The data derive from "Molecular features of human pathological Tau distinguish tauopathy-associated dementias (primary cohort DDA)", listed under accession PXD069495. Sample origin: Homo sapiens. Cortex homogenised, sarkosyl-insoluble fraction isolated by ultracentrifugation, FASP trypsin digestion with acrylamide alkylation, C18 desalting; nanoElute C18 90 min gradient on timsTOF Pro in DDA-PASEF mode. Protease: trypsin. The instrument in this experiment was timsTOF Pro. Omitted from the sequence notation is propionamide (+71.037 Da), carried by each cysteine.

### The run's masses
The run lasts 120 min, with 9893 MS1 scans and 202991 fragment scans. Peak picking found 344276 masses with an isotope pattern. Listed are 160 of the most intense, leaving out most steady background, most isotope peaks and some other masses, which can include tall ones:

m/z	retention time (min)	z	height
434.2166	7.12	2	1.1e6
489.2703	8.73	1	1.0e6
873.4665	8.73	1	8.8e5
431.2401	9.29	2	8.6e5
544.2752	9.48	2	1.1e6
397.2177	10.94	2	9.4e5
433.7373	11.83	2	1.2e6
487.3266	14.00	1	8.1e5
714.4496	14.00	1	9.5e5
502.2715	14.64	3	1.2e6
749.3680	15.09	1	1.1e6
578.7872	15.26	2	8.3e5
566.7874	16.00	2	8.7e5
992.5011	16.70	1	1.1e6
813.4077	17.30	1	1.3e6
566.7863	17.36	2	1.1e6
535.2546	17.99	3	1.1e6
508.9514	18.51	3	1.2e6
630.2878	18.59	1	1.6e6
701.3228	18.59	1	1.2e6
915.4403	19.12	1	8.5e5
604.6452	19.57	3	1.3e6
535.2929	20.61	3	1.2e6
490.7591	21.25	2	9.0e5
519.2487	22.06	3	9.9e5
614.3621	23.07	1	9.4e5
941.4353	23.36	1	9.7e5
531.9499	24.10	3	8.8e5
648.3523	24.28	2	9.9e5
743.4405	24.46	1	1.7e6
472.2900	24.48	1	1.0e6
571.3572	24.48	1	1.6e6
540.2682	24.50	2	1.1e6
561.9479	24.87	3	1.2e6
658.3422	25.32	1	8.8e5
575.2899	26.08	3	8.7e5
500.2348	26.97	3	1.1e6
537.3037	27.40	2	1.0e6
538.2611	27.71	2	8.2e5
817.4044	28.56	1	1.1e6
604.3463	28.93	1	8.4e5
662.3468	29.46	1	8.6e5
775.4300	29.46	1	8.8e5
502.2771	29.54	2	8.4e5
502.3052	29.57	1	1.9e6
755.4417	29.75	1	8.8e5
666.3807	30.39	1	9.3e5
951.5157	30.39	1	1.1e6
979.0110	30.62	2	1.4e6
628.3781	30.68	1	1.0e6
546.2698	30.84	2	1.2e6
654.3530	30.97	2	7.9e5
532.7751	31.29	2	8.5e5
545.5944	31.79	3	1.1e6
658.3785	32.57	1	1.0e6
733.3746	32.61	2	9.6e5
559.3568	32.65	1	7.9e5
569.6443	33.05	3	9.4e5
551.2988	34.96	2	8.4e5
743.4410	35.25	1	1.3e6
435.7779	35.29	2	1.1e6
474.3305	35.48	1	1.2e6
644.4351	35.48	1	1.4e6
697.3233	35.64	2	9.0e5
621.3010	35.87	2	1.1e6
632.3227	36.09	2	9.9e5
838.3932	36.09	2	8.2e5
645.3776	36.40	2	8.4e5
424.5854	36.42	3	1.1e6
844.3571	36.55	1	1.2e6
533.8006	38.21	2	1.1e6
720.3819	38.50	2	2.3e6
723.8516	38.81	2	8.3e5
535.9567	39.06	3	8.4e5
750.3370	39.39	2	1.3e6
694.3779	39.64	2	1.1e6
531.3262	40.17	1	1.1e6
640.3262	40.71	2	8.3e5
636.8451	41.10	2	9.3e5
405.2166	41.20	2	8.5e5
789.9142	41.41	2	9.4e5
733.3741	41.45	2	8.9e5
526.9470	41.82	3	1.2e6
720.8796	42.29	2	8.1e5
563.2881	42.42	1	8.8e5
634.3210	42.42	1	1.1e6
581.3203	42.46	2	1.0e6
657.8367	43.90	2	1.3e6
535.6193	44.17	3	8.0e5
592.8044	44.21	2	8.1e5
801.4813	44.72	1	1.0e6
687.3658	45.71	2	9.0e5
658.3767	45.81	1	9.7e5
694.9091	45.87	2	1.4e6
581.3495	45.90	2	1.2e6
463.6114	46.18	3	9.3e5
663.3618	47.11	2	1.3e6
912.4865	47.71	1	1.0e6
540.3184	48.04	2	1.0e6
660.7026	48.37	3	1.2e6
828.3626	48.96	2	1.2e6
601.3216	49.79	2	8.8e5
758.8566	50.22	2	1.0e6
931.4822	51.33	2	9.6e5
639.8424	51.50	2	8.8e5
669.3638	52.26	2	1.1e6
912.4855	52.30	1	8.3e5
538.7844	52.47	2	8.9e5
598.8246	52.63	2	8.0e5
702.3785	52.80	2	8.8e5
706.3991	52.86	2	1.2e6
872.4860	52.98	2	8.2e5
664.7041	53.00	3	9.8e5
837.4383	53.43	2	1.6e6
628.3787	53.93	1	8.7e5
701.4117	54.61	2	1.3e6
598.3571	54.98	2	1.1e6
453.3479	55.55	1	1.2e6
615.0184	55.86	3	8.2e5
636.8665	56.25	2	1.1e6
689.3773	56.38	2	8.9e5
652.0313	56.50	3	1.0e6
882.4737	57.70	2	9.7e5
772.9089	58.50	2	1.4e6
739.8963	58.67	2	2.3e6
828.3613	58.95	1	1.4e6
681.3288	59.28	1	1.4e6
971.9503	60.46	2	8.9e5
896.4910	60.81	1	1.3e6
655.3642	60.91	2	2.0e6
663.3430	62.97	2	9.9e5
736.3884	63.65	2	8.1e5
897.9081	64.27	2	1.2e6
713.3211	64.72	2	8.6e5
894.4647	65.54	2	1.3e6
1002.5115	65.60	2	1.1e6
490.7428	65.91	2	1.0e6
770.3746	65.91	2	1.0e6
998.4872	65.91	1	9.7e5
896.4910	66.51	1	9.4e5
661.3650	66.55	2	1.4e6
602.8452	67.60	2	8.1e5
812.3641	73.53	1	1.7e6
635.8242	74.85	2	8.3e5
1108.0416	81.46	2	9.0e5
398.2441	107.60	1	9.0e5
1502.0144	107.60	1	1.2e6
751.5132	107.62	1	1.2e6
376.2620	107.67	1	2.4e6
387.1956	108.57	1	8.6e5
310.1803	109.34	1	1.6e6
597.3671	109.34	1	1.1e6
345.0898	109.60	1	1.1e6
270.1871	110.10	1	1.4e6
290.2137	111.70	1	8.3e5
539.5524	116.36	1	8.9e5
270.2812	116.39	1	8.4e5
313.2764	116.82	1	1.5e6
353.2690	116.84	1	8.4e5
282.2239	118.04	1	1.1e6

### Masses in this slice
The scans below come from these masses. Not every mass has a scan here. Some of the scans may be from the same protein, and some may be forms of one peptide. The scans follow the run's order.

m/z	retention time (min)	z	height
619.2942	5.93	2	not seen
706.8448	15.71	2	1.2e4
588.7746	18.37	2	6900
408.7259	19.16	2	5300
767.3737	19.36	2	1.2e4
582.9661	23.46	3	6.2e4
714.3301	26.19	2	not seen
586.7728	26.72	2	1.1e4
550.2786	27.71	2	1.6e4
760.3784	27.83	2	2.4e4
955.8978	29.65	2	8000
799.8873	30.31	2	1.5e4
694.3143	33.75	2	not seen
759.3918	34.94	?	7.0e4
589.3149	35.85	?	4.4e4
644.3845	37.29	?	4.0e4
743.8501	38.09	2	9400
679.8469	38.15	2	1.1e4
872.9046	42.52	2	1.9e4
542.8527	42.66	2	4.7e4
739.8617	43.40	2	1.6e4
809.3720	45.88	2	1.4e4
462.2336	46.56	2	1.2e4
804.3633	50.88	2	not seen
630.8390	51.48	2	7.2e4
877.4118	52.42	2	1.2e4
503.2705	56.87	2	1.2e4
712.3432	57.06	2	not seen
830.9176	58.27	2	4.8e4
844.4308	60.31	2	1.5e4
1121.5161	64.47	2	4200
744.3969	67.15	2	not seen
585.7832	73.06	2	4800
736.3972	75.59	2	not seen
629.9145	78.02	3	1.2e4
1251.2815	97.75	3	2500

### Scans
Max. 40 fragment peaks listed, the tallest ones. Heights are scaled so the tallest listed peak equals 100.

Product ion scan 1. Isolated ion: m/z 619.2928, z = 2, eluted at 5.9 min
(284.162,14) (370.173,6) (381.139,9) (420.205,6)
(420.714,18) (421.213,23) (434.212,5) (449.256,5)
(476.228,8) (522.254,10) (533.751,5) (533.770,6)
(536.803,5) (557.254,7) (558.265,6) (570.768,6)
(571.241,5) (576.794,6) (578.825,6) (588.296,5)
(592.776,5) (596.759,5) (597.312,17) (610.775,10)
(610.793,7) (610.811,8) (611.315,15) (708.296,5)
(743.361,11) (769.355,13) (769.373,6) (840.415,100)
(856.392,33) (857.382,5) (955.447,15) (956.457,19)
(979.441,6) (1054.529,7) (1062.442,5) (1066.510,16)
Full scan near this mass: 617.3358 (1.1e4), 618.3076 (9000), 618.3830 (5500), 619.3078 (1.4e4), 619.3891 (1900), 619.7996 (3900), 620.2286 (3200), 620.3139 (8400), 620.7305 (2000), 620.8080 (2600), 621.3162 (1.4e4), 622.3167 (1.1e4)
Explained peaks: y3 at 420.21; y4 at 557.25; y6 at 743.36; y7 at 840.42; y7^2+ at 420.71; y9 at 1066.51; y9^2+ at 533.75; y8-H2O^2+ at 476.23; b4-NH3 at 381.14; prec-NH3^2+ at 610.78; int. PSV at 284.16
Possible identities:
1. GNPEPSVHCAR - 0.99
Protein: Intercellular adhesion molecule 5 (ICAM5, Q9UMF0)

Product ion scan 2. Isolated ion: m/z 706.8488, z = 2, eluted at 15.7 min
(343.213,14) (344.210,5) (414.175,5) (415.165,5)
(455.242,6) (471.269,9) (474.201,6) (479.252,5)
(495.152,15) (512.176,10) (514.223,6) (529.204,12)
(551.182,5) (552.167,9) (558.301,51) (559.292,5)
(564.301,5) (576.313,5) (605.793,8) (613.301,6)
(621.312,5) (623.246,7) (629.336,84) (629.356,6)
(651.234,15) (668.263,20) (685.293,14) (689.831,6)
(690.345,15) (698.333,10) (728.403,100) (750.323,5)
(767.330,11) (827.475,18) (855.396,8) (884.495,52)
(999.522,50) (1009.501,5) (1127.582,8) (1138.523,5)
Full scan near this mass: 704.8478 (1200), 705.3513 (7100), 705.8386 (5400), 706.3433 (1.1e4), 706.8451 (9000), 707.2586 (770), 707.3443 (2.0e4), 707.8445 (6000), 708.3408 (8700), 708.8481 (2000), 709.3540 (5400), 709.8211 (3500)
Explained peaks: y3 at 343.21; y4 at 471.27; y5 at 558.30; y6 at 629.34; y7 at 728.40; y8 at 827.48; y9 at 884.50; y10 at 999.52; y11 at 1127.58; y11^2+ at 564.30; y12^2+ at 621.31; b4 at 414.18; b5 at 529.20; b7 at 685.29; b9 at 855.40; b5-NH3 at 512.18; b7-NH3 at 668.26; b8-NH3 at 767.33; prec-NH3^2+ at 698.33
Possible identities:
1. GNNQDGVVASQPAR - 0.99
Protein: Synaptosomal-associated protein 25 (SNAP25, P60880)

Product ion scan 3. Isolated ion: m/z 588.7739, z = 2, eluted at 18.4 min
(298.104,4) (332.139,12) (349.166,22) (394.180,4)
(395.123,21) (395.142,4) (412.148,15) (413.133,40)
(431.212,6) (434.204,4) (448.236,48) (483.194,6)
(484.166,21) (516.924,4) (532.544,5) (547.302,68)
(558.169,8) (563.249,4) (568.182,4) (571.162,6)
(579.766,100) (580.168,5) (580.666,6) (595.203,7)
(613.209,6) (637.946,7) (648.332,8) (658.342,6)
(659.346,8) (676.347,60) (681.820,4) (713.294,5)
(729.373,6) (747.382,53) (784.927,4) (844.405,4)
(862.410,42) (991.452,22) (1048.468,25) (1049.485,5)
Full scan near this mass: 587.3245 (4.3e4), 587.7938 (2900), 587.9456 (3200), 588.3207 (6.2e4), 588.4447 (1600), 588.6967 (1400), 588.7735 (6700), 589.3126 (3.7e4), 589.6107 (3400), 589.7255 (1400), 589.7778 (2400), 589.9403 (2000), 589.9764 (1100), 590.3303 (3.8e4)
Explained peaks: y2 at 349.17; y3 at 448.24; y4 at 547.30; y5 at 676.35; y6 at 747.38; y7 at 862.41; y8 at 991.45; y9 at 1048.47; y2-NH3 at 332.14; y3-NH3 at 431.21; y6-H2O at 729.37; y7-H2O at 844.41; b3-NH3 at 298.10; b4-H2O at 412.15; b4-NH3 at 413.13; b5-NH3 at 484.17; b6-NH3 at 613.21; prec-H2O^2+ at 579.77
Possible identities:
1. QGEDAEVVCR - 0.99
Protein: Neural cell adhesion molecule 2 (NCAM2, O15394)

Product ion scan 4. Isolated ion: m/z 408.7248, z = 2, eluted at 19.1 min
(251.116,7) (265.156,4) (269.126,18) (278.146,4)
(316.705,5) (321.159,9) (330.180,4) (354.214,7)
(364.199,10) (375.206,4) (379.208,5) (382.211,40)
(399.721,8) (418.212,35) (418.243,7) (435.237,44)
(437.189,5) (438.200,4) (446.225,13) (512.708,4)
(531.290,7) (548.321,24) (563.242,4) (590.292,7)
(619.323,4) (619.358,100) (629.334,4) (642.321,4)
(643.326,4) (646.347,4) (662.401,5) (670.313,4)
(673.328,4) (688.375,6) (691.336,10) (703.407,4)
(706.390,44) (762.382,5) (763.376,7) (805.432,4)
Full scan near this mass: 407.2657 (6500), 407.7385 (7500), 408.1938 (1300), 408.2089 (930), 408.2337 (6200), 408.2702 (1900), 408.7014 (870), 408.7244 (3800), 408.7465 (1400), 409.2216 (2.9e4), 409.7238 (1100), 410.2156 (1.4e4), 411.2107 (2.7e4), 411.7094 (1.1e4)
Explained peaks: nothing assigned
Possible identities: no reliable match

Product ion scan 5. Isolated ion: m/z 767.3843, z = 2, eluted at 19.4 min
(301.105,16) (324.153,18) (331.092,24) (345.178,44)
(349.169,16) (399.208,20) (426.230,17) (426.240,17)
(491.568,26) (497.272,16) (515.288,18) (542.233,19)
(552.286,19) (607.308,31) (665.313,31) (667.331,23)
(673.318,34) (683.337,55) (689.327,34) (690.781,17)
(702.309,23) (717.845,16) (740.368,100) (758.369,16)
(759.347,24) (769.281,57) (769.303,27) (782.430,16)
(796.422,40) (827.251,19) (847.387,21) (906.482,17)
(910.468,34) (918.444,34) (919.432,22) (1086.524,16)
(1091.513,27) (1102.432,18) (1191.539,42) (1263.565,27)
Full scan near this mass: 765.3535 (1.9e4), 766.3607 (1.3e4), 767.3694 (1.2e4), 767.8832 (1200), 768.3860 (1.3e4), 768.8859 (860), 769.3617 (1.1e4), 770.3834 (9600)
Explained peaks: y6 at 689.33; y8 at 847.39; y9 at 918.44; y12 at 1191.54; y15^2+ at 717.85; b6 at 515.29; y14-H2O^2+ at 673.32; b5-H2O at 426.23; b6-H2O at 497.27; prec-H2O^2+ at 758.37; int. ATAT at 345.18
Possible identities:
1. VATATATASAEQEGAR - 0.65
2. none of these - 0.35
Protein: Intercellular adhesion molecule 5 (ICAM5, Q9UMF0), if the peptide is right

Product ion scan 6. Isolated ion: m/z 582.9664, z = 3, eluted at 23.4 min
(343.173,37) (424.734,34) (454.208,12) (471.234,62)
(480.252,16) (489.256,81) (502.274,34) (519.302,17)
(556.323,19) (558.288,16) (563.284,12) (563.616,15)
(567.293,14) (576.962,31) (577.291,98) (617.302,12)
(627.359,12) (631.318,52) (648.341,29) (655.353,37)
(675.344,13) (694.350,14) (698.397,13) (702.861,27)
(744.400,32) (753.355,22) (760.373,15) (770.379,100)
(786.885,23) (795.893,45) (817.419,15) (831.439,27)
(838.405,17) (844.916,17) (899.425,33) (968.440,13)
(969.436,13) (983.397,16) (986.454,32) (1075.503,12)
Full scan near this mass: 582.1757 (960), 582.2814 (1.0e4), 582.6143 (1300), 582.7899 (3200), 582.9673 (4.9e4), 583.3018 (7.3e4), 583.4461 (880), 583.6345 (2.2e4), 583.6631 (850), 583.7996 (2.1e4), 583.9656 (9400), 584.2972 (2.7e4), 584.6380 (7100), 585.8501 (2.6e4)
Explained peaks: y4 at 519.30; y5 at 648.34; y7^2+ at 424.73; y8^2+ at 489.26; y12^2+ at 702.86; y13^2+ at 760.37; y14^2+ at 795.89; b3 at 343.17; b4 at 471.23; b6 at 655.35; b7 at 770.38; b8 at 899.43; b9 at 986.45; b14^2+ at 786.89; y4-NH3 at 502.27; y5-NH3 at 631.32; y6-NH3 at 744.40; y7-NH3 at 831.44; y8-H2O^2+ at 480.25; y9-NH3 at 1075.50; y12-NH3^2+ at 694.35; b4-NH3 at 454.21; b5-NH3 at 567.29; b7-NH3 at 753.36; b9-H2O at 968.44; b9-NH3 at 969.44; a6 at 627.36; prec-H2O^3+ at 576.96; prec-NH3^3+ at 577.29
Possible identities:
1. RADQLADESLESTRR - 0.99
Protein: Synaptosomal-associated protein 25 (SNAP25, P60880)

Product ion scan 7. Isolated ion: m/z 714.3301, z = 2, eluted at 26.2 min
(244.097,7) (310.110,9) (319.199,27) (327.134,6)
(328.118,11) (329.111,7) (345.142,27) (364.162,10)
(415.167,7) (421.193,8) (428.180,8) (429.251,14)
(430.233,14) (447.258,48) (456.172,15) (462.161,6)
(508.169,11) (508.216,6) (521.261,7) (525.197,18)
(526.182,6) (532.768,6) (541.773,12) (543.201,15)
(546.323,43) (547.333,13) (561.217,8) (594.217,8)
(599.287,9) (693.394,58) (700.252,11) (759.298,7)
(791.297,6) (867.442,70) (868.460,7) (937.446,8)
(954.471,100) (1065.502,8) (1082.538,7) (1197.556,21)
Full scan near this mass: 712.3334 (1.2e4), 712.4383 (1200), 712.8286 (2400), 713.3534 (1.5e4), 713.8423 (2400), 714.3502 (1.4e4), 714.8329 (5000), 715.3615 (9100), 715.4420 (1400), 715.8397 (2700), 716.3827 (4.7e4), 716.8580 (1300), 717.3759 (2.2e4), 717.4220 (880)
Explained peaks: y3 at 319.20; y4 at 447.26; y5 at 546.32; y6 at 693.39; y7 at 867.44; y8 at 954.47; y9 at 1082.54; y9^2+ at 541.77; y10 at 1197.56; y10^2+ at 599.29; b5 at 561.22; y4-H2O at 429.25; y4-NH3 at 430.23; y8-NH3 at 937.45; y9-NH3 at 1065.50; y9-H2O^2+ at 532.77; b3-H2O at 328.12; b4-H2O at 456.17; b5-H2O at 543.20; int. TDQ at 345.14; int. CFV at 421.19
Possible identities:
1. ETDQSCFVQTAK - 0.99
Protein: E3 ubiquitin-protein ligase TRIM36 (TRIM36, Q9NQ86)

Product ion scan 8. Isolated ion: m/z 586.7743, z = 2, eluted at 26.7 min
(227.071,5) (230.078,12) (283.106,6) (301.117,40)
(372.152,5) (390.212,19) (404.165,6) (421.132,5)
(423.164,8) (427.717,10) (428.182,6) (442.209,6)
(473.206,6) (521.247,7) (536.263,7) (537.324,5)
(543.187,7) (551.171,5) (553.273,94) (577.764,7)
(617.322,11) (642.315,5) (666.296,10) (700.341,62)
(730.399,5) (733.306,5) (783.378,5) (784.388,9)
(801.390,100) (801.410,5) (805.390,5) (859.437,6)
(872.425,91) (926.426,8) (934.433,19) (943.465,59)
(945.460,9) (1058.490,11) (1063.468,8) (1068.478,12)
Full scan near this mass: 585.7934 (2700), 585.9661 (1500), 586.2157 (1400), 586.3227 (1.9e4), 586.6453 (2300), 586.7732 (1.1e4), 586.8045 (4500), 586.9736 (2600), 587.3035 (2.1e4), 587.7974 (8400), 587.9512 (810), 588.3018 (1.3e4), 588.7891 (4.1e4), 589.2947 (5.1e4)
Explained peaks: y3 at 390.21; y4 at 553.27; y5 at 700.34; y6 at 801.39; y7 at 872.43; y8 at 943.47; y9 at 1058.49; b2 at 230.08; b3 at 301.12; b4 at 372.15; b5 at 473.21; y6-H2O at 783.38; y7-H2O^2+ at 427.72; y8-NH3 at 926.43; b3-H2O at 283.11; prec-H2O^2+ at 577.76
Possible identities:
1. NDAATFYTNR - 0.99
Protein: Adenylyl cyclase-associated protein 2 (CAP2, P40123)

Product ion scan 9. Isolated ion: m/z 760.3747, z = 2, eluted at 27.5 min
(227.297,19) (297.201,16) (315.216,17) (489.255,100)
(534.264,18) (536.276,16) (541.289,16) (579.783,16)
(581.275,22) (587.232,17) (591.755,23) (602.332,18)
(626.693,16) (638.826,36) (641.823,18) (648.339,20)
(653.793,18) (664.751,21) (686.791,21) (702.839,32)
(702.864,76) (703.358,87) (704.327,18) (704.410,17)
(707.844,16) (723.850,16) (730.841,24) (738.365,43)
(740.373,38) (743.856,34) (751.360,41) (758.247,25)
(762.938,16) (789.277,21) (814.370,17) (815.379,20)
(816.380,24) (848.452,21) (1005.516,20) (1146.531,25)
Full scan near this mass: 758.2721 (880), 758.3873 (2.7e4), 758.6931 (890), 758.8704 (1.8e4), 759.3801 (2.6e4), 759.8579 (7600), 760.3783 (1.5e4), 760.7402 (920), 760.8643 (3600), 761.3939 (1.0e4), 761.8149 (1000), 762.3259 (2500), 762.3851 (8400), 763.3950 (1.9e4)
Compared with scan 6, this peptide measures about 227.14 Da lighter. Recurring here: that scan's y5, y8^2+ and y12^2+.
Explained peaks: y5 at 648.34; y7 at 848.45; y8^2+ at 489.26; y11^2+ at 638.83; y12^2+ at 702.86; y10-NH3 at 1146.53; prec-H2O^2+ at 751.36
Possible identities:
1. DQLADESLESTRR - 0.80
2. none of these - 0.20
Protein: Synaptosomal-associated protein 25 (SNAP25, P60880), if the peptide is right

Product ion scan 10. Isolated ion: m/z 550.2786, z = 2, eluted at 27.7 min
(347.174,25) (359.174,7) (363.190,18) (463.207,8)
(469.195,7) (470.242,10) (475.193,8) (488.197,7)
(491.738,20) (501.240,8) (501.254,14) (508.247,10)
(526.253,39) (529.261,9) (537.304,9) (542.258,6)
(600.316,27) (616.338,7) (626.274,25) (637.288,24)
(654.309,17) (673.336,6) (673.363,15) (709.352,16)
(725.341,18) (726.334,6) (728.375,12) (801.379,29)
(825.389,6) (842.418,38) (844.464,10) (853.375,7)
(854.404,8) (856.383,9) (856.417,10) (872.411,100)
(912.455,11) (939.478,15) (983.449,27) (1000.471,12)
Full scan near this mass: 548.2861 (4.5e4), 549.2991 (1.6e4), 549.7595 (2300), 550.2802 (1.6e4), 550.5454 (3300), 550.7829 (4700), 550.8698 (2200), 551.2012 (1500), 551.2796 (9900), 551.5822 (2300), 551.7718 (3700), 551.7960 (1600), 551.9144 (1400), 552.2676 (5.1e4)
Explained peaks: y3 at 363.19; y4 at 526.25; y5 at 654.31; y6 at 801.38; y7 at 872.41; y8 at 1000.47; y4-H2O at 508.25; y5-NH3 at 637.29; y7-H2O at 854.40; y8-NH3 at 983.45; y8-H2O^2+ at 491.74; int. QAF at 347.17
Possible identities:
1. VQAFQYTDK - 0.99
Protein: Peroxiredoxin-4 (PRDX4, Q13162)

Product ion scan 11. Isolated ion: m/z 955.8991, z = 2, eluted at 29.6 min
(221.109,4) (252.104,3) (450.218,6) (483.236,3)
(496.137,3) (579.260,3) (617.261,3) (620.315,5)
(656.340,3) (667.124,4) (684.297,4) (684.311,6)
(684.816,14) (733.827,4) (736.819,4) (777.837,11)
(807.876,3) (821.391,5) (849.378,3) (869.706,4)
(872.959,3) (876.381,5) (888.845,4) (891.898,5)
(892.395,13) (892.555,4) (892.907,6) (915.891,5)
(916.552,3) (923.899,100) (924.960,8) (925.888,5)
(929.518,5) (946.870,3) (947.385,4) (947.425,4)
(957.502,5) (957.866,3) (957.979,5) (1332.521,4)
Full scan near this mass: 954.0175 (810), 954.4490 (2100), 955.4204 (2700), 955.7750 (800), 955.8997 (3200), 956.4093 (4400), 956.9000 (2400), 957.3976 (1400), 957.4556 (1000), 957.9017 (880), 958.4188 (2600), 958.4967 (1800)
Explained peaks: y3 at 450.22; y4 at 579.26; y6 at 821.39; y10^2+ at 684.31; prec-CH4SO^2+ at 923.90; prec-NH3^2+ at 947.39
Possible identities:
1. [+42.0106]-AEDADM[+15.9949]RNELEEM[+15.9949]QR - 0.90
Protein: Synaptosomal-associated protein 25 (SNAP25, P60880)

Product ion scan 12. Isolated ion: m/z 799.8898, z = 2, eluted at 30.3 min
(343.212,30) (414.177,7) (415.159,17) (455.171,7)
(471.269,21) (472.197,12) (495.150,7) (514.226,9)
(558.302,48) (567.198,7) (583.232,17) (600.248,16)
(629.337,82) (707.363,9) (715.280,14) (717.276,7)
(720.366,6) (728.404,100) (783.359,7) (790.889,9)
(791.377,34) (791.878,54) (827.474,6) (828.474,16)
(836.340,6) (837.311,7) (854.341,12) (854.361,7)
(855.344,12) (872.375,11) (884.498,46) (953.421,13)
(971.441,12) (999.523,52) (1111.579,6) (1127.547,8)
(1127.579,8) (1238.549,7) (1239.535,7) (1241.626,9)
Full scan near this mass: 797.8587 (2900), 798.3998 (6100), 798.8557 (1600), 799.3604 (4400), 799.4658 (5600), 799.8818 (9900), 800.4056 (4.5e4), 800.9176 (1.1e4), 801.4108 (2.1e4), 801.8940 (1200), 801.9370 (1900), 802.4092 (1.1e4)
Against scan 2, this peptide measures about 186.08 Da heavier. Shared peaks include scan 2's y4, y5, y6, y7, y8, y9, y10 and y11. Shifted by that mass: scan 2's b4 to 600.25 (b5 here), b5 to 715.28 (b6 here).
Explained peaks: y3 at 343.21; y4 at 471.27; y5 at 558.30; y6 at 629.34; y7 at 728.40; y8 at 827.47; y9 at 884.50; y10 at 999.52; y11 at 1127.58; y12 at 1241.63; b4 at 472.20; b5 at 600.25; b6 at 715.28; b4-NH3 at 455.17; b5-NH3 at 583.23; b8-NH3 at 854.34; b9-NH3 at 953.42; b12-H2O at 1238.55; b12-NH3 at 1239.54; prec-H2O^2+ at 790.89; prec-NH3^2+ at 791.38; int. GNNQ at 414.18; int. NQDG at 415.16; prec-NH3^2+ iso1 at 791.88; b8-NH3 iso1 at 855.34
Possible identities:
1. WGNNQDGVVASQPAR - 0.99
Protein: Synaptosomal-associated protein 25 (SNAP25, P60880)

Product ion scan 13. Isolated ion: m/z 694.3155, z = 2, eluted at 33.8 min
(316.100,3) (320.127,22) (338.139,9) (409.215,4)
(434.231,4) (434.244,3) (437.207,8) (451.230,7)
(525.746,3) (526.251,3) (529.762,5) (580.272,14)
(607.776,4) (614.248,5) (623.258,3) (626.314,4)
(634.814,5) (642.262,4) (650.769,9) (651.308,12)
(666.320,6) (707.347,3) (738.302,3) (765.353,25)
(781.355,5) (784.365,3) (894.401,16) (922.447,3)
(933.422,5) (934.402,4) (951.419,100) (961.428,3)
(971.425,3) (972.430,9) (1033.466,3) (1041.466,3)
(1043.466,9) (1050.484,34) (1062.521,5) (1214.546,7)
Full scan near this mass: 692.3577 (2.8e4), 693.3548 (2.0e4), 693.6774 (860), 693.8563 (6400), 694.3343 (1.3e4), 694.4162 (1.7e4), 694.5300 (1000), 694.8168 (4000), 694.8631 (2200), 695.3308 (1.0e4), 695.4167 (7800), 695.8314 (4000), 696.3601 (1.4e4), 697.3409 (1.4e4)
Explained peaks: y3 at 451.23; y4 at 580.27; y5 at 651.31; y6 at 765.35; y7 at 894.40; y8 at 951.42; y9 at 1050.48; y9^2+ at 525.75; b3 at 338.14; b4 at 437.21; b6 at 623.26; y8-NH3 at 934.40; y9-NH3 at 1033.47; b3-H2O at 320.13; y9^2+ iso1 at 526.25
Possible identities:
1. SSYVGENAEFER - 0.99
Protein: Succinyl-CoA:3-ketoacid coenzyme A transferase 1, mitochondrial (OXCT1, P55809)

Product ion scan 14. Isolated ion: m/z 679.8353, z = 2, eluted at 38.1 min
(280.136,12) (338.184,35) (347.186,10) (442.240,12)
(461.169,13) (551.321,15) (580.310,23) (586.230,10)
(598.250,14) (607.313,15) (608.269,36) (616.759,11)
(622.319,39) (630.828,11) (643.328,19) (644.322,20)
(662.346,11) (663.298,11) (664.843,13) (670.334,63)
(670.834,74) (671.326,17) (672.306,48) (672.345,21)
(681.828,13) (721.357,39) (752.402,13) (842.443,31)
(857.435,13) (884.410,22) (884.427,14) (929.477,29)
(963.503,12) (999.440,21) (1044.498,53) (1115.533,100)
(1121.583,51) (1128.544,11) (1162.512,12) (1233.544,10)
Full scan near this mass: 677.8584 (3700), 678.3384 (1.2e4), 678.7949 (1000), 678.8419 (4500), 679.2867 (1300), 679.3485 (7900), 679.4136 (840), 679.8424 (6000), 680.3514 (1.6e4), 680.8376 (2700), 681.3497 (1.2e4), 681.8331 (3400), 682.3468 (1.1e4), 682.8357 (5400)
Explained peaks: y2 at 338.18; y4 at 580.31; y6 at 842.44; y7 at 929.48; y8 at 1044.50; y9 at 1115.53; y10^2+ at 622.32; y5-NH3 at 662.35; prec-H2O^2+ at 670.83; prec-NH3^2+ at 671.33
Possible identities:
1. DKADSYVLEYR - 0.99
Protein: E3 ubiquitin-protein ligase TRIM36 (TRIM36, Q9NQ86)

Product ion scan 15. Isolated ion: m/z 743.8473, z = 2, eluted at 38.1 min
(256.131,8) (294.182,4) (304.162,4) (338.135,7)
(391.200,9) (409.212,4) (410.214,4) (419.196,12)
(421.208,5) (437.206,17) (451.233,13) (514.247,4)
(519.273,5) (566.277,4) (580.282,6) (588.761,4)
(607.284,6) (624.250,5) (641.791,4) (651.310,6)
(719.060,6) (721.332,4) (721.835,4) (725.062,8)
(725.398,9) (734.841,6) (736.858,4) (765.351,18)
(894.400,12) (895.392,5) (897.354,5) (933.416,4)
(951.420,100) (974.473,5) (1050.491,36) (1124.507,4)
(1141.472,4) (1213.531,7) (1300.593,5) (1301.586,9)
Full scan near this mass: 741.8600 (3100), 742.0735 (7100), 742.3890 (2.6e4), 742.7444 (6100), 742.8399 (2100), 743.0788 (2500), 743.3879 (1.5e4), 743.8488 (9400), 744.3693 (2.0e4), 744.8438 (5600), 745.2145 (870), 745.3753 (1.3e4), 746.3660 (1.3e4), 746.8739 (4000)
Against scan 13, the neutral mass is about 99.06 Da heavier. The peaks in common include that scan's y3, y4, y5, y6, y7, y8 and y9. Moved by the same mass: that scan's b3 to 437.21 (b4 here).
Explained peaks: y2 at 304.16; y3 at 451.23; y4 at 580.28; y5 at 651.31; y6 at 765.35; y7 at 894.40; y8 at 951.42; y9 at 1050.49; y10 at 1213.53; y10^2+ at 607.28; y11 at 1300.59; b4 at 437.21; y8-H2O at 933.42; y11-H2O^2+ at 641.79; b3-H2O at 256.13; b4-H2O at 419.20; a4 at 409.21; prec-H2O^2+ at 734.84; int. SSY at 338.14
Possible identities:
1. VSSYVGENAEFER - 0.99
Protein: Succinyl-CoA:3-ketoacid coenzyme A transferase 1, mitochondrial (OXCT1, P55809)

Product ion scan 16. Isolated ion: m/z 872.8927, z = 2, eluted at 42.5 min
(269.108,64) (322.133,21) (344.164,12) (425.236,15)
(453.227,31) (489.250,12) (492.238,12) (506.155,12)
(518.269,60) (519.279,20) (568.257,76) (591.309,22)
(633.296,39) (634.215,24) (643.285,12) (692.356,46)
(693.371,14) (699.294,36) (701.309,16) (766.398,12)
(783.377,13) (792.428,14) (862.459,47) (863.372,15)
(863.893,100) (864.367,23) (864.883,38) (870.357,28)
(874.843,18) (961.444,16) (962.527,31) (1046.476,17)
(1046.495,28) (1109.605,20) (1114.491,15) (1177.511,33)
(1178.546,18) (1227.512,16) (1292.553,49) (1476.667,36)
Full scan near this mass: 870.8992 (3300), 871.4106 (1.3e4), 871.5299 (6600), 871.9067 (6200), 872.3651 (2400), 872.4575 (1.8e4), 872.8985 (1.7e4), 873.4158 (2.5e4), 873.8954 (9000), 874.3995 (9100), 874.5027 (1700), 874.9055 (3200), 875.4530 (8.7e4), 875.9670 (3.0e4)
Explained peaks: y4 at 518.27; y5 at 633.30; y9 at 1046.50; y10 at 1177.51; y11 at 1292.55; y13 at 1476.67; b2 at 269.11; b4 at 453.23; b5 at 568.26; b6 at 699.29; b8 at 870.36; b11 at 1227.51; b3-H2O at 322.13; a4 at 425.24; prec-H2O^2+ at 863.89; prec-NH3^2+ at 864.37
Possible identities:
1. HMALDMGNEIDTQNR - 0.99
Protein: Synaptosomal-associated protein 25 (SNAP25, P60880)
Probably mixed in: M[+15.9949]DENEFVAVTSTNAAK [z=2] - b4 at 506.16; y6 at 591.31; y7 at 692.36; y9 at 862.46

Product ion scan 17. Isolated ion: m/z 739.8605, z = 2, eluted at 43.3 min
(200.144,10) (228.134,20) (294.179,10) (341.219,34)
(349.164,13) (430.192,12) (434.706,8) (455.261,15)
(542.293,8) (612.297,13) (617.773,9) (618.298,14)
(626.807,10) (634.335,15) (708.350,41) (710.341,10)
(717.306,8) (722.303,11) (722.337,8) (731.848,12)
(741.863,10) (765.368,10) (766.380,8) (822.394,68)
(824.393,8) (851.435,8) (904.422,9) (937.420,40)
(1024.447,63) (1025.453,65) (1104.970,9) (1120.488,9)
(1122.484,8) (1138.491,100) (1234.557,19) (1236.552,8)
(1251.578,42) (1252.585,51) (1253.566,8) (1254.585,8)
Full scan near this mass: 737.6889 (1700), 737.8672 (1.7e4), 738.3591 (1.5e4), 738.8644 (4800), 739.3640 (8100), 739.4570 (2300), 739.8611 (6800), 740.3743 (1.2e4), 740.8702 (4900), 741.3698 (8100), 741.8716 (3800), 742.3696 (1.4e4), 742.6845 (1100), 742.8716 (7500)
Explained peaks: y2 at 349.16; y5 at 708.35; y6 at 765.37; y7 at 822.39; y8 at 937.42; y9 at 1024.45; y10 at 1138.49; y11 at 1251.58; b2 at 228.13; b3 at 341.22; b4 at 455.26; b5 at 542.29; y10-H2O at 1120.49; y11-NH3 at 1234.56; y11-NH3^2+ at 617.77; int. INSD at 430.19; y9 iso1 at 1025.45; y11 iso1 at 1252.59
Possible identities:
1. NIINSDGGPYVCR - 0.99
Protein: Neural cell adhesion molecule 2 (NCAM2, O15394)

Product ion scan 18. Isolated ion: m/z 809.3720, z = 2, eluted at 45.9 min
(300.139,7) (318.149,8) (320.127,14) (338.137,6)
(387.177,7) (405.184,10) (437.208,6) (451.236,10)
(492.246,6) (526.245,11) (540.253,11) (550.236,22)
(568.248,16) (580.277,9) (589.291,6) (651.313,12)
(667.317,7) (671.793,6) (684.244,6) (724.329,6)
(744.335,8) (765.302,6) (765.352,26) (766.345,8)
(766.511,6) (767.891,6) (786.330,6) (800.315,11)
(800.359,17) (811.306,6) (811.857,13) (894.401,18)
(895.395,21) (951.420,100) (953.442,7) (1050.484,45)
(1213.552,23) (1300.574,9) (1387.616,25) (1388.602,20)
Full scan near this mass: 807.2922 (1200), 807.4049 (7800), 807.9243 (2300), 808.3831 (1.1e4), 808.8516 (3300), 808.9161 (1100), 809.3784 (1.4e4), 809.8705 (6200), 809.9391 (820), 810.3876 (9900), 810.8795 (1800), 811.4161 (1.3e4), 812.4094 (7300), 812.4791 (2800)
Compared with scan 15, this peptide measures about 131.05 Da heavier. Recurring here: that scan's y4, y5, y6, y7, y8, y9, y10 and y11. Shifted by that mass: that scan's b4 to 568.25 (b5 here).
Explained peaks: y3 at 451.24; y4 at 580.28; y5 at 651.31; y6 at 765.35; y7 at 894.40; y8 at 951.42; y9 at 1050.48; y10 at 1213.55; y11 at 1300.57; y12 at 1387.62; b3 at 318.15; b4 at 405.18; b5 at 568.25; b6 at 667.32; b7 at 724.33; b3-H2O at 300.14; b4-H2O at 387.18; b5-H2O at 550.24; a5 at 540.25; prec-H2O^2+ at 800.36; int. SSY-H2O at 320.13; int. SSY at 338.14
Possible identities:
1. MVSSYVGENAEFER - 0.99
Protein: Succinyl-CoA:3-ketoacid coenzyme A transferase 1, mitochondrial (OXCT1, P55809)

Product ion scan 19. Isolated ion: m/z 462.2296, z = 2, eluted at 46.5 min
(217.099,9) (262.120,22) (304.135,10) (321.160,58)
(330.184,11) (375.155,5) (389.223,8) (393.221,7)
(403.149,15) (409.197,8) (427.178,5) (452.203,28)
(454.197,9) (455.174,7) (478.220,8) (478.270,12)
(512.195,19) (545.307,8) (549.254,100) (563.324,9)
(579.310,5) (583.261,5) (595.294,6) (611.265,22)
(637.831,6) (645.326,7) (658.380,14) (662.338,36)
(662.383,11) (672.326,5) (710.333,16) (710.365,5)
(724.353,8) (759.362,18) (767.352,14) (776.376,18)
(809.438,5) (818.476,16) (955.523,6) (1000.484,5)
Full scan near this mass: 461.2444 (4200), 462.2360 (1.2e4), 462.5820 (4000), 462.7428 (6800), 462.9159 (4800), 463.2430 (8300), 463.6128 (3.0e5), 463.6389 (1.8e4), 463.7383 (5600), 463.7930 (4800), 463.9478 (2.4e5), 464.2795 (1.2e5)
Explained peaks: y2 at 321.16; y3 at 452.20; y4 at 549.25; y5 at 662.34; y6 at 776.38; b2 at 262.12; y2-NH3 at 304.14; y6-NH3 at 759.36; int. PMC at 403.15
Possible identities:
1. FNLPMCK - 0.99
Protein: Succinyl-CoA:3-ketoacid coenzyme A transferase 1, mitochondrial (OXCT1, P55809)

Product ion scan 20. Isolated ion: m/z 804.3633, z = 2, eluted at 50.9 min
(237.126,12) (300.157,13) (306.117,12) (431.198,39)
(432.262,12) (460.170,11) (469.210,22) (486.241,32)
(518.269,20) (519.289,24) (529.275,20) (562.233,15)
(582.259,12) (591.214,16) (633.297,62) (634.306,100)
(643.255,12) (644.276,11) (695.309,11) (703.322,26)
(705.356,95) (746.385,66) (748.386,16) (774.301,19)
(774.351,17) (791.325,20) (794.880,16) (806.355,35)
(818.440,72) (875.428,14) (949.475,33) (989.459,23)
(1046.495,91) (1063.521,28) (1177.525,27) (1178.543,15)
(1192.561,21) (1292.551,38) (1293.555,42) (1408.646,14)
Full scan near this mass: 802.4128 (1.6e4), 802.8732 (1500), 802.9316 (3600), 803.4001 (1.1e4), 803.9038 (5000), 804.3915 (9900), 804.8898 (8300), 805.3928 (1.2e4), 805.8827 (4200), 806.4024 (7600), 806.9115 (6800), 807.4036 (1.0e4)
Against scan 16, the neutral mass is about 137.06 Da lighter. The peaks in common include that scan's y4, y5, y9, y10 and y11. Moved by the same mass: that scan's b5 to 431.20 (b4 here), b6 to 562.23 (b5 here).
Explained peaks: y4 at 518.27; y5 at 633.30; y6 at 746.39; y7 at 875.43; y8 at 989.46; y9 at 1046.50; y10 at 1177.53; y11 at 1292.55; y12^2+ at 703.32; b4 at 431.20; b5 at 562.23; int. ALD at 300.16; y11 iso1 at 1293.56
Possible identities:
1. MALDMGNEIDTQNR - 0.99
Protein: Synaptosomal-associated protein 25 (SNAP25, P60880)

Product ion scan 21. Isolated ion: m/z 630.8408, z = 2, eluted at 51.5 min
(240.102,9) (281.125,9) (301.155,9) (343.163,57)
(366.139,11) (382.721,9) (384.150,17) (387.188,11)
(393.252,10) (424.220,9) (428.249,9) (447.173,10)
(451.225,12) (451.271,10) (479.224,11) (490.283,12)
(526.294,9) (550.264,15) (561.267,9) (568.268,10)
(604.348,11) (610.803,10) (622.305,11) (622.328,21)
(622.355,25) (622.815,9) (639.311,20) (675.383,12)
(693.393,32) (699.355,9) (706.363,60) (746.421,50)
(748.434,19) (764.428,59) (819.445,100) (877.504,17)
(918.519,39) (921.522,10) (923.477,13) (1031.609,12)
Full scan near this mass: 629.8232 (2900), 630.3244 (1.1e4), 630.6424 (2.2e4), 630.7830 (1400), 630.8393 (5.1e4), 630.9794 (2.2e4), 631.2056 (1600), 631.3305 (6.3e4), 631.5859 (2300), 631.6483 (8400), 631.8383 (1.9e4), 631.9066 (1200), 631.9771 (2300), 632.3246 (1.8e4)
Explained peaks: y4 at 490.28; y6 at 706.36; y7 at 819.45; y8 at 918.52; y9 at 1031.61; b3 at 343.16; b4-H2O at 424.22; prec-NH3^2+ at 622.33; int. SETE at 447.17
Possible identities:
1. NDLVISETELK - 0.99
Protein: Adenylyl cyclase-associated protein 2 (CAP2, P40123)

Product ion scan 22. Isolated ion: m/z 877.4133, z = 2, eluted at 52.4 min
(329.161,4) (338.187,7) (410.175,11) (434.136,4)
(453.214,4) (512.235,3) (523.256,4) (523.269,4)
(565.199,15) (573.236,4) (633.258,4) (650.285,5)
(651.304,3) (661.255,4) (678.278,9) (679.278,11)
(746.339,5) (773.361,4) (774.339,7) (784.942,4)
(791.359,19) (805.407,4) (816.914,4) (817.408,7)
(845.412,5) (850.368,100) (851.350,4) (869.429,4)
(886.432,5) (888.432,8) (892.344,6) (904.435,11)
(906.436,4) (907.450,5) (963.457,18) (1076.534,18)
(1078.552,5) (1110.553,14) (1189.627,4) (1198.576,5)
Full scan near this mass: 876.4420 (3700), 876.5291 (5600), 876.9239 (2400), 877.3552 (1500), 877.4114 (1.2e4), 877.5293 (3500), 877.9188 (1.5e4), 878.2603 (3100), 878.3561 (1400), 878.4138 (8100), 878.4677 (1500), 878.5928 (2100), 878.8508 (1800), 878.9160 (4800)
Explained peaks: y2 at 338.19; y3 at 453.21; y7 at 850.37; y8 at 963.46; y9 at 1076.53; y10 at 1189.63; b5 at 565.20; b6 at 678.28; b7 at 791.36; b8 at 904.44; b6-NH3 at 661.26; b7-H2O at 773.36; b7-NH3 at 774.34; b8-H2O at 886.43; a6 at 650.29; prec-CH4SO^2+ at 845.41
Possible identities:
1. SSEM[+15.9949]NILIPQDGDYR - 0.90
Protein: Adenylyl cyclase-associated protein 2 (CAP2, P40123)

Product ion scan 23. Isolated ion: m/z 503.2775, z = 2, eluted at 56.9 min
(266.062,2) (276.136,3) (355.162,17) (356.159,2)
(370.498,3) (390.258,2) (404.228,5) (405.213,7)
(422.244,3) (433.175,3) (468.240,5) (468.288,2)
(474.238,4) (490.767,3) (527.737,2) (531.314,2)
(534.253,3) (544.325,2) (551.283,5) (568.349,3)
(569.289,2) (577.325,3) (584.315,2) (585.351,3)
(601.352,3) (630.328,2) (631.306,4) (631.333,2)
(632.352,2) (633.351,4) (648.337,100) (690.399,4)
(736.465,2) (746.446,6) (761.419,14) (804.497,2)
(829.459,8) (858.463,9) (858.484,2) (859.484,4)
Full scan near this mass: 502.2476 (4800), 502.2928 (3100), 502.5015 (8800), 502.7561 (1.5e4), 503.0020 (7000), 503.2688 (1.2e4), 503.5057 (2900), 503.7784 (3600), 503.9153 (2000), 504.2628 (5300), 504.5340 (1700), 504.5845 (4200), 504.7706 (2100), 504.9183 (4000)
Explained peaks: y3 at 422.24; y4 at 551.28; y5 at 648.34; y6 at 761.42; y7 at 858.46; b5 at 584.32; y3-H2O at 404.23; y3-NH3 at 405.21; y4-NH3 at 534.25; y5-H2O at 630.33; y5-NH3 at 631.31; int. QF at 276.14; int. PEQ at 355.16
Possible identities:
1. FPIPEQFK - 0.99
Protein: Adenylyl cyclase-associated protein 2 (CAP2, P40123)

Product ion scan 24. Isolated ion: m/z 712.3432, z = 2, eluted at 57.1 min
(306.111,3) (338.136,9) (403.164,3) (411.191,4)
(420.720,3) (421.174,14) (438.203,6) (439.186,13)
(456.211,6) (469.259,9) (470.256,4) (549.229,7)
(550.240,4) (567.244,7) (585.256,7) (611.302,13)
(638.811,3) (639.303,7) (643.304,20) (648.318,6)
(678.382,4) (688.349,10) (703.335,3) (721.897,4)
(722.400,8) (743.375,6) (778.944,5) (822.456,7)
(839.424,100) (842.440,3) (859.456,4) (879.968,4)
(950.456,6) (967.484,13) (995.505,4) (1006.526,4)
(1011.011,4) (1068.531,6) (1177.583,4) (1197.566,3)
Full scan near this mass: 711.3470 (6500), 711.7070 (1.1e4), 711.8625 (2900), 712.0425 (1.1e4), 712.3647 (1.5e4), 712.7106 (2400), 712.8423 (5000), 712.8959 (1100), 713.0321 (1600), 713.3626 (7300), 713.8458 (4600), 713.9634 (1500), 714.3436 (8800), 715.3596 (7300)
Explained peaks: y3 at 469.26; y4 at 643.30; y6 at 839.42; y7 at 967.48; y8 at 1068.53; y9 at 1197.57; b5 at 585.26; y7-NH3 at 950.46; y10-H2O^2+ at 638.81; y10-NH3^2+ at 639.30; b3-H2O at 338.14; b4-H2O at 439.19; b5-H2O at 567.24; prec-H2O^2+ at 703.34; int. PETQ at 456.21
Possible identities:
1. EPETQPVCFFR - 0.99
Protein: Intercellular adhesion molecule 5 (ICAM5, Q9UMF0)

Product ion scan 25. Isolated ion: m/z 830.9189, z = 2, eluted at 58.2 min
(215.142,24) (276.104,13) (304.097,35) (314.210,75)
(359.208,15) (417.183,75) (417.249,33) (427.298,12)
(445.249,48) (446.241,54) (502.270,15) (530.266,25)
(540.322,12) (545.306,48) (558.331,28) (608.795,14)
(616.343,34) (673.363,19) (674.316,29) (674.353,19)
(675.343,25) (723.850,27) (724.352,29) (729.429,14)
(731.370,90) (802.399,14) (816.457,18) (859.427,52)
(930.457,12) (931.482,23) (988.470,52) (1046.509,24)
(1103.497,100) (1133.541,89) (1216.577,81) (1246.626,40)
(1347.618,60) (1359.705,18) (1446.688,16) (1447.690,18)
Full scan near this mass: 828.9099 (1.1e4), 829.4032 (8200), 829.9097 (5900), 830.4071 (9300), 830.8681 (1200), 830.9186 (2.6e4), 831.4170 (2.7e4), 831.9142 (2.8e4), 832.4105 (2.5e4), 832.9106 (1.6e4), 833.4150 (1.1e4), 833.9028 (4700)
Explained peaks: y3 at 417.25; y4 at 545.31; y5 at 674.35; y6 at 731.37; y7 at 859.43; y8 at 988.47; y9 at 1103.50; y10 at 1216.58; y10^2+ at 608.80; y11 at 1347.62; y11^2+ at 674.32; y12 at 1446.69; y12^2+ at 723.85; b2 at 215.14; b3 at 314.21; b4 at 445.25; b5 at 558.33; b6 at 673.36; b7 at 802.40; b8 at 930.46; b5-H2O at 540.32; y12^2+ iso1 at 724.35; y12 iso1 at 1447.69
Possible identities:
1. TLVMLDEQGEQLER - 0.99
Protein: Synaptosomal-associated protein 25 (SNAP25, P60880)
Probably mixed in: CELLSDDSLAVSSPR [z=2] - b2 at 304.10; b3 at 417.18; b4 at 530.27; y6 at 616.34; y7 at 729.43; y8 at 816.46; y9 at 931.48; y10 at 1046.51; y11 at 1133.54; y12 at 1246.63

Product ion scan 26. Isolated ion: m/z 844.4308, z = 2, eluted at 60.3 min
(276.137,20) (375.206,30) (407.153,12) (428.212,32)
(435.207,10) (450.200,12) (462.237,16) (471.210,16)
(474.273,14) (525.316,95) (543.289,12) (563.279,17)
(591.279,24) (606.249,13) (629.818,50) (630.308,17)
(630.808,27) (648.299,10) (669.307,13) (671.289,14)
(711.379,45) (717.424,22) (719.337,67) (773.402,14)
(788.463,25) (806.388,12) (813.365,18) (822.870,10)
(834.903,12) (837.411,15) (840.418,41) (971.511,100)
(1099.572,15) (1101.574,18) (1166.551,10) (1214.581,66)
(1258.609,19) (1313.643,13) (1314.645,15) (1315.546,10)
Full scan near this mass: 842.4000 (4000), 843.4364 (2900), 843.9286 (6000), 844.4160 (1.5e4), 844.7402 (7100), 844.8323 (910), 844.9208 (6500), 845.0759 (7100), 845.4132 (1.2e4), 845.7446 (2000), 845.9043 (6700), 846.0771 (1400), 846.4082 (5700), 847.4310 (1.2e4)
Explained peaks: y5 at 525.32; y7 at 711.38; y8 at 840.42; y11 at 1214.58; y12 at 1313.64; b2 at 276.14; b3 at 375.21; b4 at 474.27; b5-H2O at 543.29; y12 iso1 at 1314.65
Possible identities:
1. FQVVSCIEGEPGPVR - 0.90
Protein: Katanin p80 WD40 repeat-containing subunit B1 (KATNB1, Q9BVA0)
Probably mixed in: IGAADYQPTEQDILR [z=2] - b5 at 428.21; b6 at 591.28; b7 at 719.34; y9 at 1099.57

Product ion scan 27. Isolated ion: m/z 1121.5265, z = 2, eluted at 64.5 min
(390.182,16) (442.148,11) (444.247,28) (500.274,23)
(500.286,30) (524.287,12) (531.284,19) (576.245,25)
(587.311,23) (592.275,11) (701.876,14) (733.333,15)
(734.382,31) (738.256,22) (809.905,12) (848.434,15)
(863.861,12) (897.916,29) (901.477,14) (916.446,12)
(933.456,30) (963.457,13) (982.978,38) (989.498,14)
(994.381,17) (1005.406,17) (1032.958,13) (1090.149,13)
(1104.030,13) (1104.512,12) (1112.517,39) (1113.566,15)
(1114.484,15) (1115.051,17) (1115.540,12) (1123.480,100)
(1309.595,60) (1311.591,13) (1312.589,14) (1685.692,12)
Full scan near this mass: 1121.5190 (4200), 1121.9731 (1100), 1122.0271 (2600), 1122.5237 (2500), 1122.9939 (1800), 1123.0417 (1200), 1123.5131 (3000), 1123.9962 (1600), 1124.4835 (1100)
Explained peaks: y4 at 500.29; y5 at 587.31; y6 at 734.38; y7 at 848.43; y8 at 963.46; y12 at 1309.60; b5 at 444.25; b6 at 531.28; b8 at 733.33; b10 at 933.46; y10-NH3 at 1104.51; prec-H2O^2+ at 1112.52
Possible identities:
1. SASVVSSDSISTSADNFSPDLR - 0.90
Protein: Phosphatidylinositol-3,5-bisphosphate 3-phosphatase MTMR2 (MTMR2, Q13614)

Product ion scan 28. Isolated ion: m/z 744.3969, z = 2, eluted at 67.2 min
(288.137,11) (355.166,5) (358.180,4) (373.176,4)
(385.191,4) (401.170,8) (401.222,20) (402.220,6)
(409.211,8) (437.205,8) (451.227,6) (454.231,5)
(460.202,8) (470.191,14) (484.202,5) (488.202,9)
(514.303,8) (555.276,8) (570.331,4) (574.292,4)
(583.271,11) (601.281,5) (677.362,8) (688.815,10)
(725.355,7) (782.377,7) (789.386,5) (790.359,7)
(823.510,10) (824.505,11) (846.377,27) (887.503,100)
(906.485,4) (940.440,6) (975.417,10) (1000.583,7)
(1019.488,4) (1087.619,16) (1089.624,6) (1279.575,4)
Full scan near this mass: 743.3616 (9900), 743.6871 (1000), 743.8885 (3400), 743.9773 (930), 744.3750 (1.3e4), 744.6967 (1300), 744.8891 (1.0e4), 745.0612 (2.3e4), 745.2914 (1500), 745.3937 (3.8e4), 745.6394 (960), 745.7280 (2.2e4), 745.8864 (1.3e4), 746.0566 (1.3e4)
Explained peaks: y6 at 677.36; y8 at 887.50; y9 at 1000.58; y10 at 1087.62; b4 at 401.17; b5 at 488.20; b6 at 601.28; y8-CH4SO at 823.51; b5-H2O at 470.19; b6-H2O at 583.27; b9-H2O at 940.44; a5 at 460.20; int. PIM[+15.9949] at 358.18; int. PIM[+15.9949]LV at 570.33
Possible identities:
1. GDVESIPIM[+15.9949]LVGNK - 0.90
Protein: GTP-binding protein Di-Ras2 (DIRAS2, Q96HU8)

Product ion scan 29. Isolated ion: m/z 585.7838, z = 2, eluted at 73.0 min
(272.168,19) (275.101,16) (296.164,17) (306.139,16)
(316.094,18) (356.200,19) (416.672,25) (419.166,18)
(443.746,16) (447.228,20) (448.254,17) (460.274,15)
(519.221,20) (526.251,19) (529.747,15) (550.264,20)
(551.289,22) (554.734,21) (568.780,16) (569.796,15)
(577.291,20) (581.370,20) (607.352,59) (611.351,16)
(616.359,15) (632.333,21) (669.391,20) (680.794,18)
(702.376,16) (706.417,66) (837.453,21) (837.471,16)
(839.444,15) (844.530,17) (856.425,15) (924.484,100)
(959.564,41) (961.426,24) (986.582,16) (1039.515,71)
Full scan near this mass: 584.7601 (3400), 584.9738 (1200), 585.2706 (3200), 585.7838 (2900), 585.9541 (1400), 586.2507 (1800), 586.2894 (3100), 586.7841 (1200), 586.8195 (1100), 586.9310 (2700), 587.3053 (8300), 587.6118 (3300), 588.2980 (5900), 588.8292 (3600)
Explained peaks: y5 at 607.35; y6 at 706.42; y7 at 837.45; y8 at 924.48; y9 at 1039.52; b3-H2O at 316.09; int. VAEF at 447.23
Possible identities:
1. MDSMVAEFLK - 0.99
Protein: Adenylyl cyclase-associated protein 2 (CAP2, P40123)

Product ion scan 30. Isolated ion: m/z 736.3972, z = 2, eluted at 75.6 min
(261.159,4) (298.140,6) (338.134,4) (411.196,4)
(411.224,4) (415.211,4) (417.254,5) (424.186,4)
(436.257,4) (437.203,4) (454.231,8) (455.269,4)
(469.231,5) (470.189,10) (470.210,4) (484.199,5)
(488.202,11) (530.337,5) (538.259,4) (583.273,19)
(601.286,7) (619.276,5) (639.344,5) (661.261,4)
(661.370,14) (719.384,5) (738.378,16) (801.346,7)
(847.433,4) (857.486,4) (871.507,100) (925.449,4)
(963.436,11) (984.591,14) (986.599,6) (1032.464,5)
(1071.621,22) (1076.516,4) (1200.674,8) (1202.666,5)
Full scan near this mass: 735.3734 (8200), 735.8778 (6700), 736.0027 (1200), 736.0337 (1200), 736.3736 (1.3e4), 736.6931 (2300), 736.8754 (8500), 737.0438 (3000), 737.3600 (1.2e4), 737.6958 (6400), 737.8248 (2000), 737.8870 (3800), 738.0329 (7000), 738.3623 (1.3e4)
Against scan 28, the neutral mass is about 16.00 Da lighter. Shared peaks include scan 28's b5 and b6. Shifted by that mass: that scan's y6 to 661.37, y8 to 871.51, y9 to 984.59, y10 to 1071.62.
Explained peaks: y2 at 261.16; y4 at 417.25; y5 at 530.34; y6 at 661.37; y8 at 871.51; y8^2+ at 436.26; y9 at 984.59; y10 at 1071.62; y11 at 1200.67; b5 at 488.20; b6 at 601.29; b5-H2O at 470.19; b6-H2O at 583.27; int. IPIM at 455.27
Possible identities:
1. GDVESIPIMLVGNK - 0.99
Protein: GTP-binding protein Di-Ras2 (DIRAS2, Q96HU8)

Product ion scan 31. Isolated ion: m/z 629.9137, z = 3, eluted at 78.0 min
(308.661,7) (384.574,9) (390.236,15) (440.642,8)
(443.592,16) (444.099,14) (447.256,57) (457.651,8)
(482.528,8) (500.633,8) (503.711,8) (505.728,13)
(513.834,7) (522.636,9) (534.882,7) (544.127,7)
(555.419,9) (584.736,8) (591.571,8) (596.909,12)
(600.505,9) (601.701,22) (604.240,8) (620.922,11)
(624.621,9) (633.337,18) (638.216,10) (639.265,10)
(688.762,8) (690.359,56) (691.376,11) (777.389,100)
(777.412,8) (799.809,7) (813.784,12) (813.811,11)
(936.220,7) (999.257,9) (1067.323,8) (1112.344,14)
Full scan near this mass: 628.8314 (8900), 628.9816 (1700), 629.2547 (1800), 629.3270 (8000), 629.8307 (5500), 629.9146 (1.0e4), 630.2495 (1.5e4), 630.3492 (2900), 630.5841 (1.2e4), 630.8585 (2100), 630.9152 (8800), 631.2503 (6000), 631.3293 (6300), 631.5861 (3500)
Explained peaks: nothing assigned
Possible identities: no confident match

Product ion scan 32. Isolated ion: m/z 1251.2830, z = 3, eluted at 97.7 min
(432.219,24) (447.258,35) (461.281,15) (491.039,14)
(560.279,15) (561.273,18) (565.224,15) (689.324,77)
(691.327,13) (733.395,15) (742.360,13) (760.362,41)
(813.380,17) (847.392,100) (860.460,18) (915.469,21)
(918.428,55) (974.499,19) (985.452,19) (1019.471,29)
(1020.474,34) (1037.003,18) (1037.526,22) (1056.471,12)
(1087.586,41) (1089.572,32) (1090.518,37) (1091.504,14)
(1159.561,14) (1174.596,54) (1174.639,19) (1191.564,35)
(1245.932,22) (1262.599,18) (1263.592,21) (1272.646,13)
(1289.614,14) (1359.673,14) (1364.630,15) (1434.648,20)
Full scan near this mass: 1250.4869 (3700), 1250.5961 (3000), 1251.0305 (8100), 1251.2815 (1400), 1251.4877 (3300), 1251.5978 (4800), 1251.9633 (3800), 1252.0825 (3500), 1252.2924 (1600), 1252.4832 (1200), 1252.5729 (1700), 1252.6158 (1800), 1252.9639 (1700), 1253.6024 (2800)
Explained peaks: y4 at 432.22; y5 at 560.28; y6 at 689.32; y7 at 760.36; y8 at 847.39; y9 at 918.43; y10 at 1019.47; y11 at 1090.52; y12 at 1191.56; y13 at 1262.60; y26^2+ at 1289.61; b4 at 447.26; b8 at 860.46; b9 at 974.50; b10 at 1087.59; b11 at 1174.60; y7-H2O at 742.36; y10 iso1 at 1020.47; y13 iso1 at 1263.59
Possible identities:
1. VYLALGDQNLSPDVTLEGDAFVATATATASAEQEGAR - 0.90
Protein: Intercellular adhesion molecule 5 (ICAM5, Q9UMF0)

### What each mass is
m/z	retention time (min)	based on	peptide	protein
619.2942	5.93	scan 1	GNPEPSVHCAR	ICAM5
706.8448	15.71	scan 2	GNNQDGVVASQPAR	SNAP25
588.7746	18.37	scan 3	QGEDAEVVCR	NCAM2
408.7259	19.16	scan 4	unknown	-
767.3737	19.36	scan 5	VATATATASAEQEGAR (uncertain)	ICAM5, if the peptide is right
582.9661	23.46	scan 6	RADQLADESLESTRR	SNAP25
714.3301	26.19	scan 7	ETDQSCFVQTAK	TRIM36
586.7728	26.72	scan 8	NDAATFYTNR	CAP2
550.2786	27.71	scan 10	VQAFQYTDK	PRDX4
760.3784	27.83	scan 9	DQLADESLESTRR (uncertain)	SNAP25, if the peptide is right
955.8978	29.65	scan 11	[+42.0106]-AEDADM[+15.9949]RNELEEM[+15.9949]QR	SNAP25
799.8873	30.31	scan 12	WGNNQDGVVASQPAR	SNAP25
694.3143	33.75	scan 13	SSYVGENAEFER	OXCT1
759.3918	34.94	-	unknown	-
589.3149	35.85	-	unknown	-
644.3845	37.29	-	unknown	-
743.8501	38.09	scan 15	VSSYVGENAEFER	OXCT1
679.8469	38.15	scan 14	DKADSYVLEYR	TRIM36
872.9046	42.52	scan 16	HMALDMGNEIDTQNR	SNAP25
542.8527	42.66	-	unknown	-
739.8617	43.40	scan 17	NIINSDGGPYVCR	NCAM2
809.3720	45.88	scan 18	MVSSYVGENAEFER	OXCT1
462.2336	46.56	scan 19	FNLPMCK	OXCT1
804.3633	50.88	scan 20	MALDMGNEIDTQNR	SNAP25
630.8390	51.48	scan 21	NDLVISETELK	CAP2
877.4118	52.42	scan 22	SSEM[+15.9949]NILIPQDGDYR	CAP2
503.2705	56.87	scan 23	FPIPEQFK	CAP2
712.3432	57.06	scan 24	EPETQPVCFFR	ICAM5
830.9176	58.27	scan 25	TLVMLDEQGEQLER	SNAP25
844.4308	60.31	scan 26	FQVVSCIEGEPGPVR	KATNB1
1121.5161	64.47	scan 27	SASVVSSDSISTSADNFSPDLR	MTMR2
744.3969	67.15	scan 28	GDVESIPIM[+15.9949]LVGNK	DIRAS2
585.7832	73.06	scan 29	MDSMVAEFLK	CAP2
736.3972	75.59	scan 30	GDVESIPIMLVGNK	DIRAS2
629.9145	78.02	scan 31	unknown	-
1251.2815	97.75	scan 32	VYLALGDQNLSPDVTLEGDAFVATATATASAEQEGAR	ICAM5

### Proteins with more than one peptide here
- Scans 1, 24 and 32: 3 peptides of Intercellular adhesion molecule 5 (ICAM5, Q9UMF0). These scans cover residues 92-102, 262-298 and 435-445 of its 924 residues. Scan 5 may belong here too.
- Scans 2, 6, 11, 12, 16, 20 and 25: 7 peptides of Synaptosomal-associated protein 25 (SNAP25, P60880). These scans cover residues 2-31, 46-59, 105-119 and 162-176 of its 206 residues. Scan 9 may belong here too.
- Scans 3 and 17: 2 peptides of Neural cell adhesion molecule 2 (NCAM2, O15394). These scans cover residues 128-137 and 270-282 of its 837 residues.
- Scans 7 and 14: 2 peptides of E3 ubiquitin-protein ligase TRIM36 (TRIM36, Q9NQ86). These scans cover residues 358-369 and 443-453 of its 728 residues.
- Scans 8, 21, 22, 23 and 29: 5 peptides of Adenylyl cyclase-associated protein 2 (CAP2, P40123). These scans cover residues 53-62, 160-169, 341-351, 437-451 and 453-460 of its 477 residues.
- Scans 13, 15, 18 and 19: 4 peptides of Succinyl-CoA:3-ketoacid coenzyme A transferase 1, mitochondrial (OXCT1, P55809). These scans cover residues 111-124 and 230-236 of its 520 residues.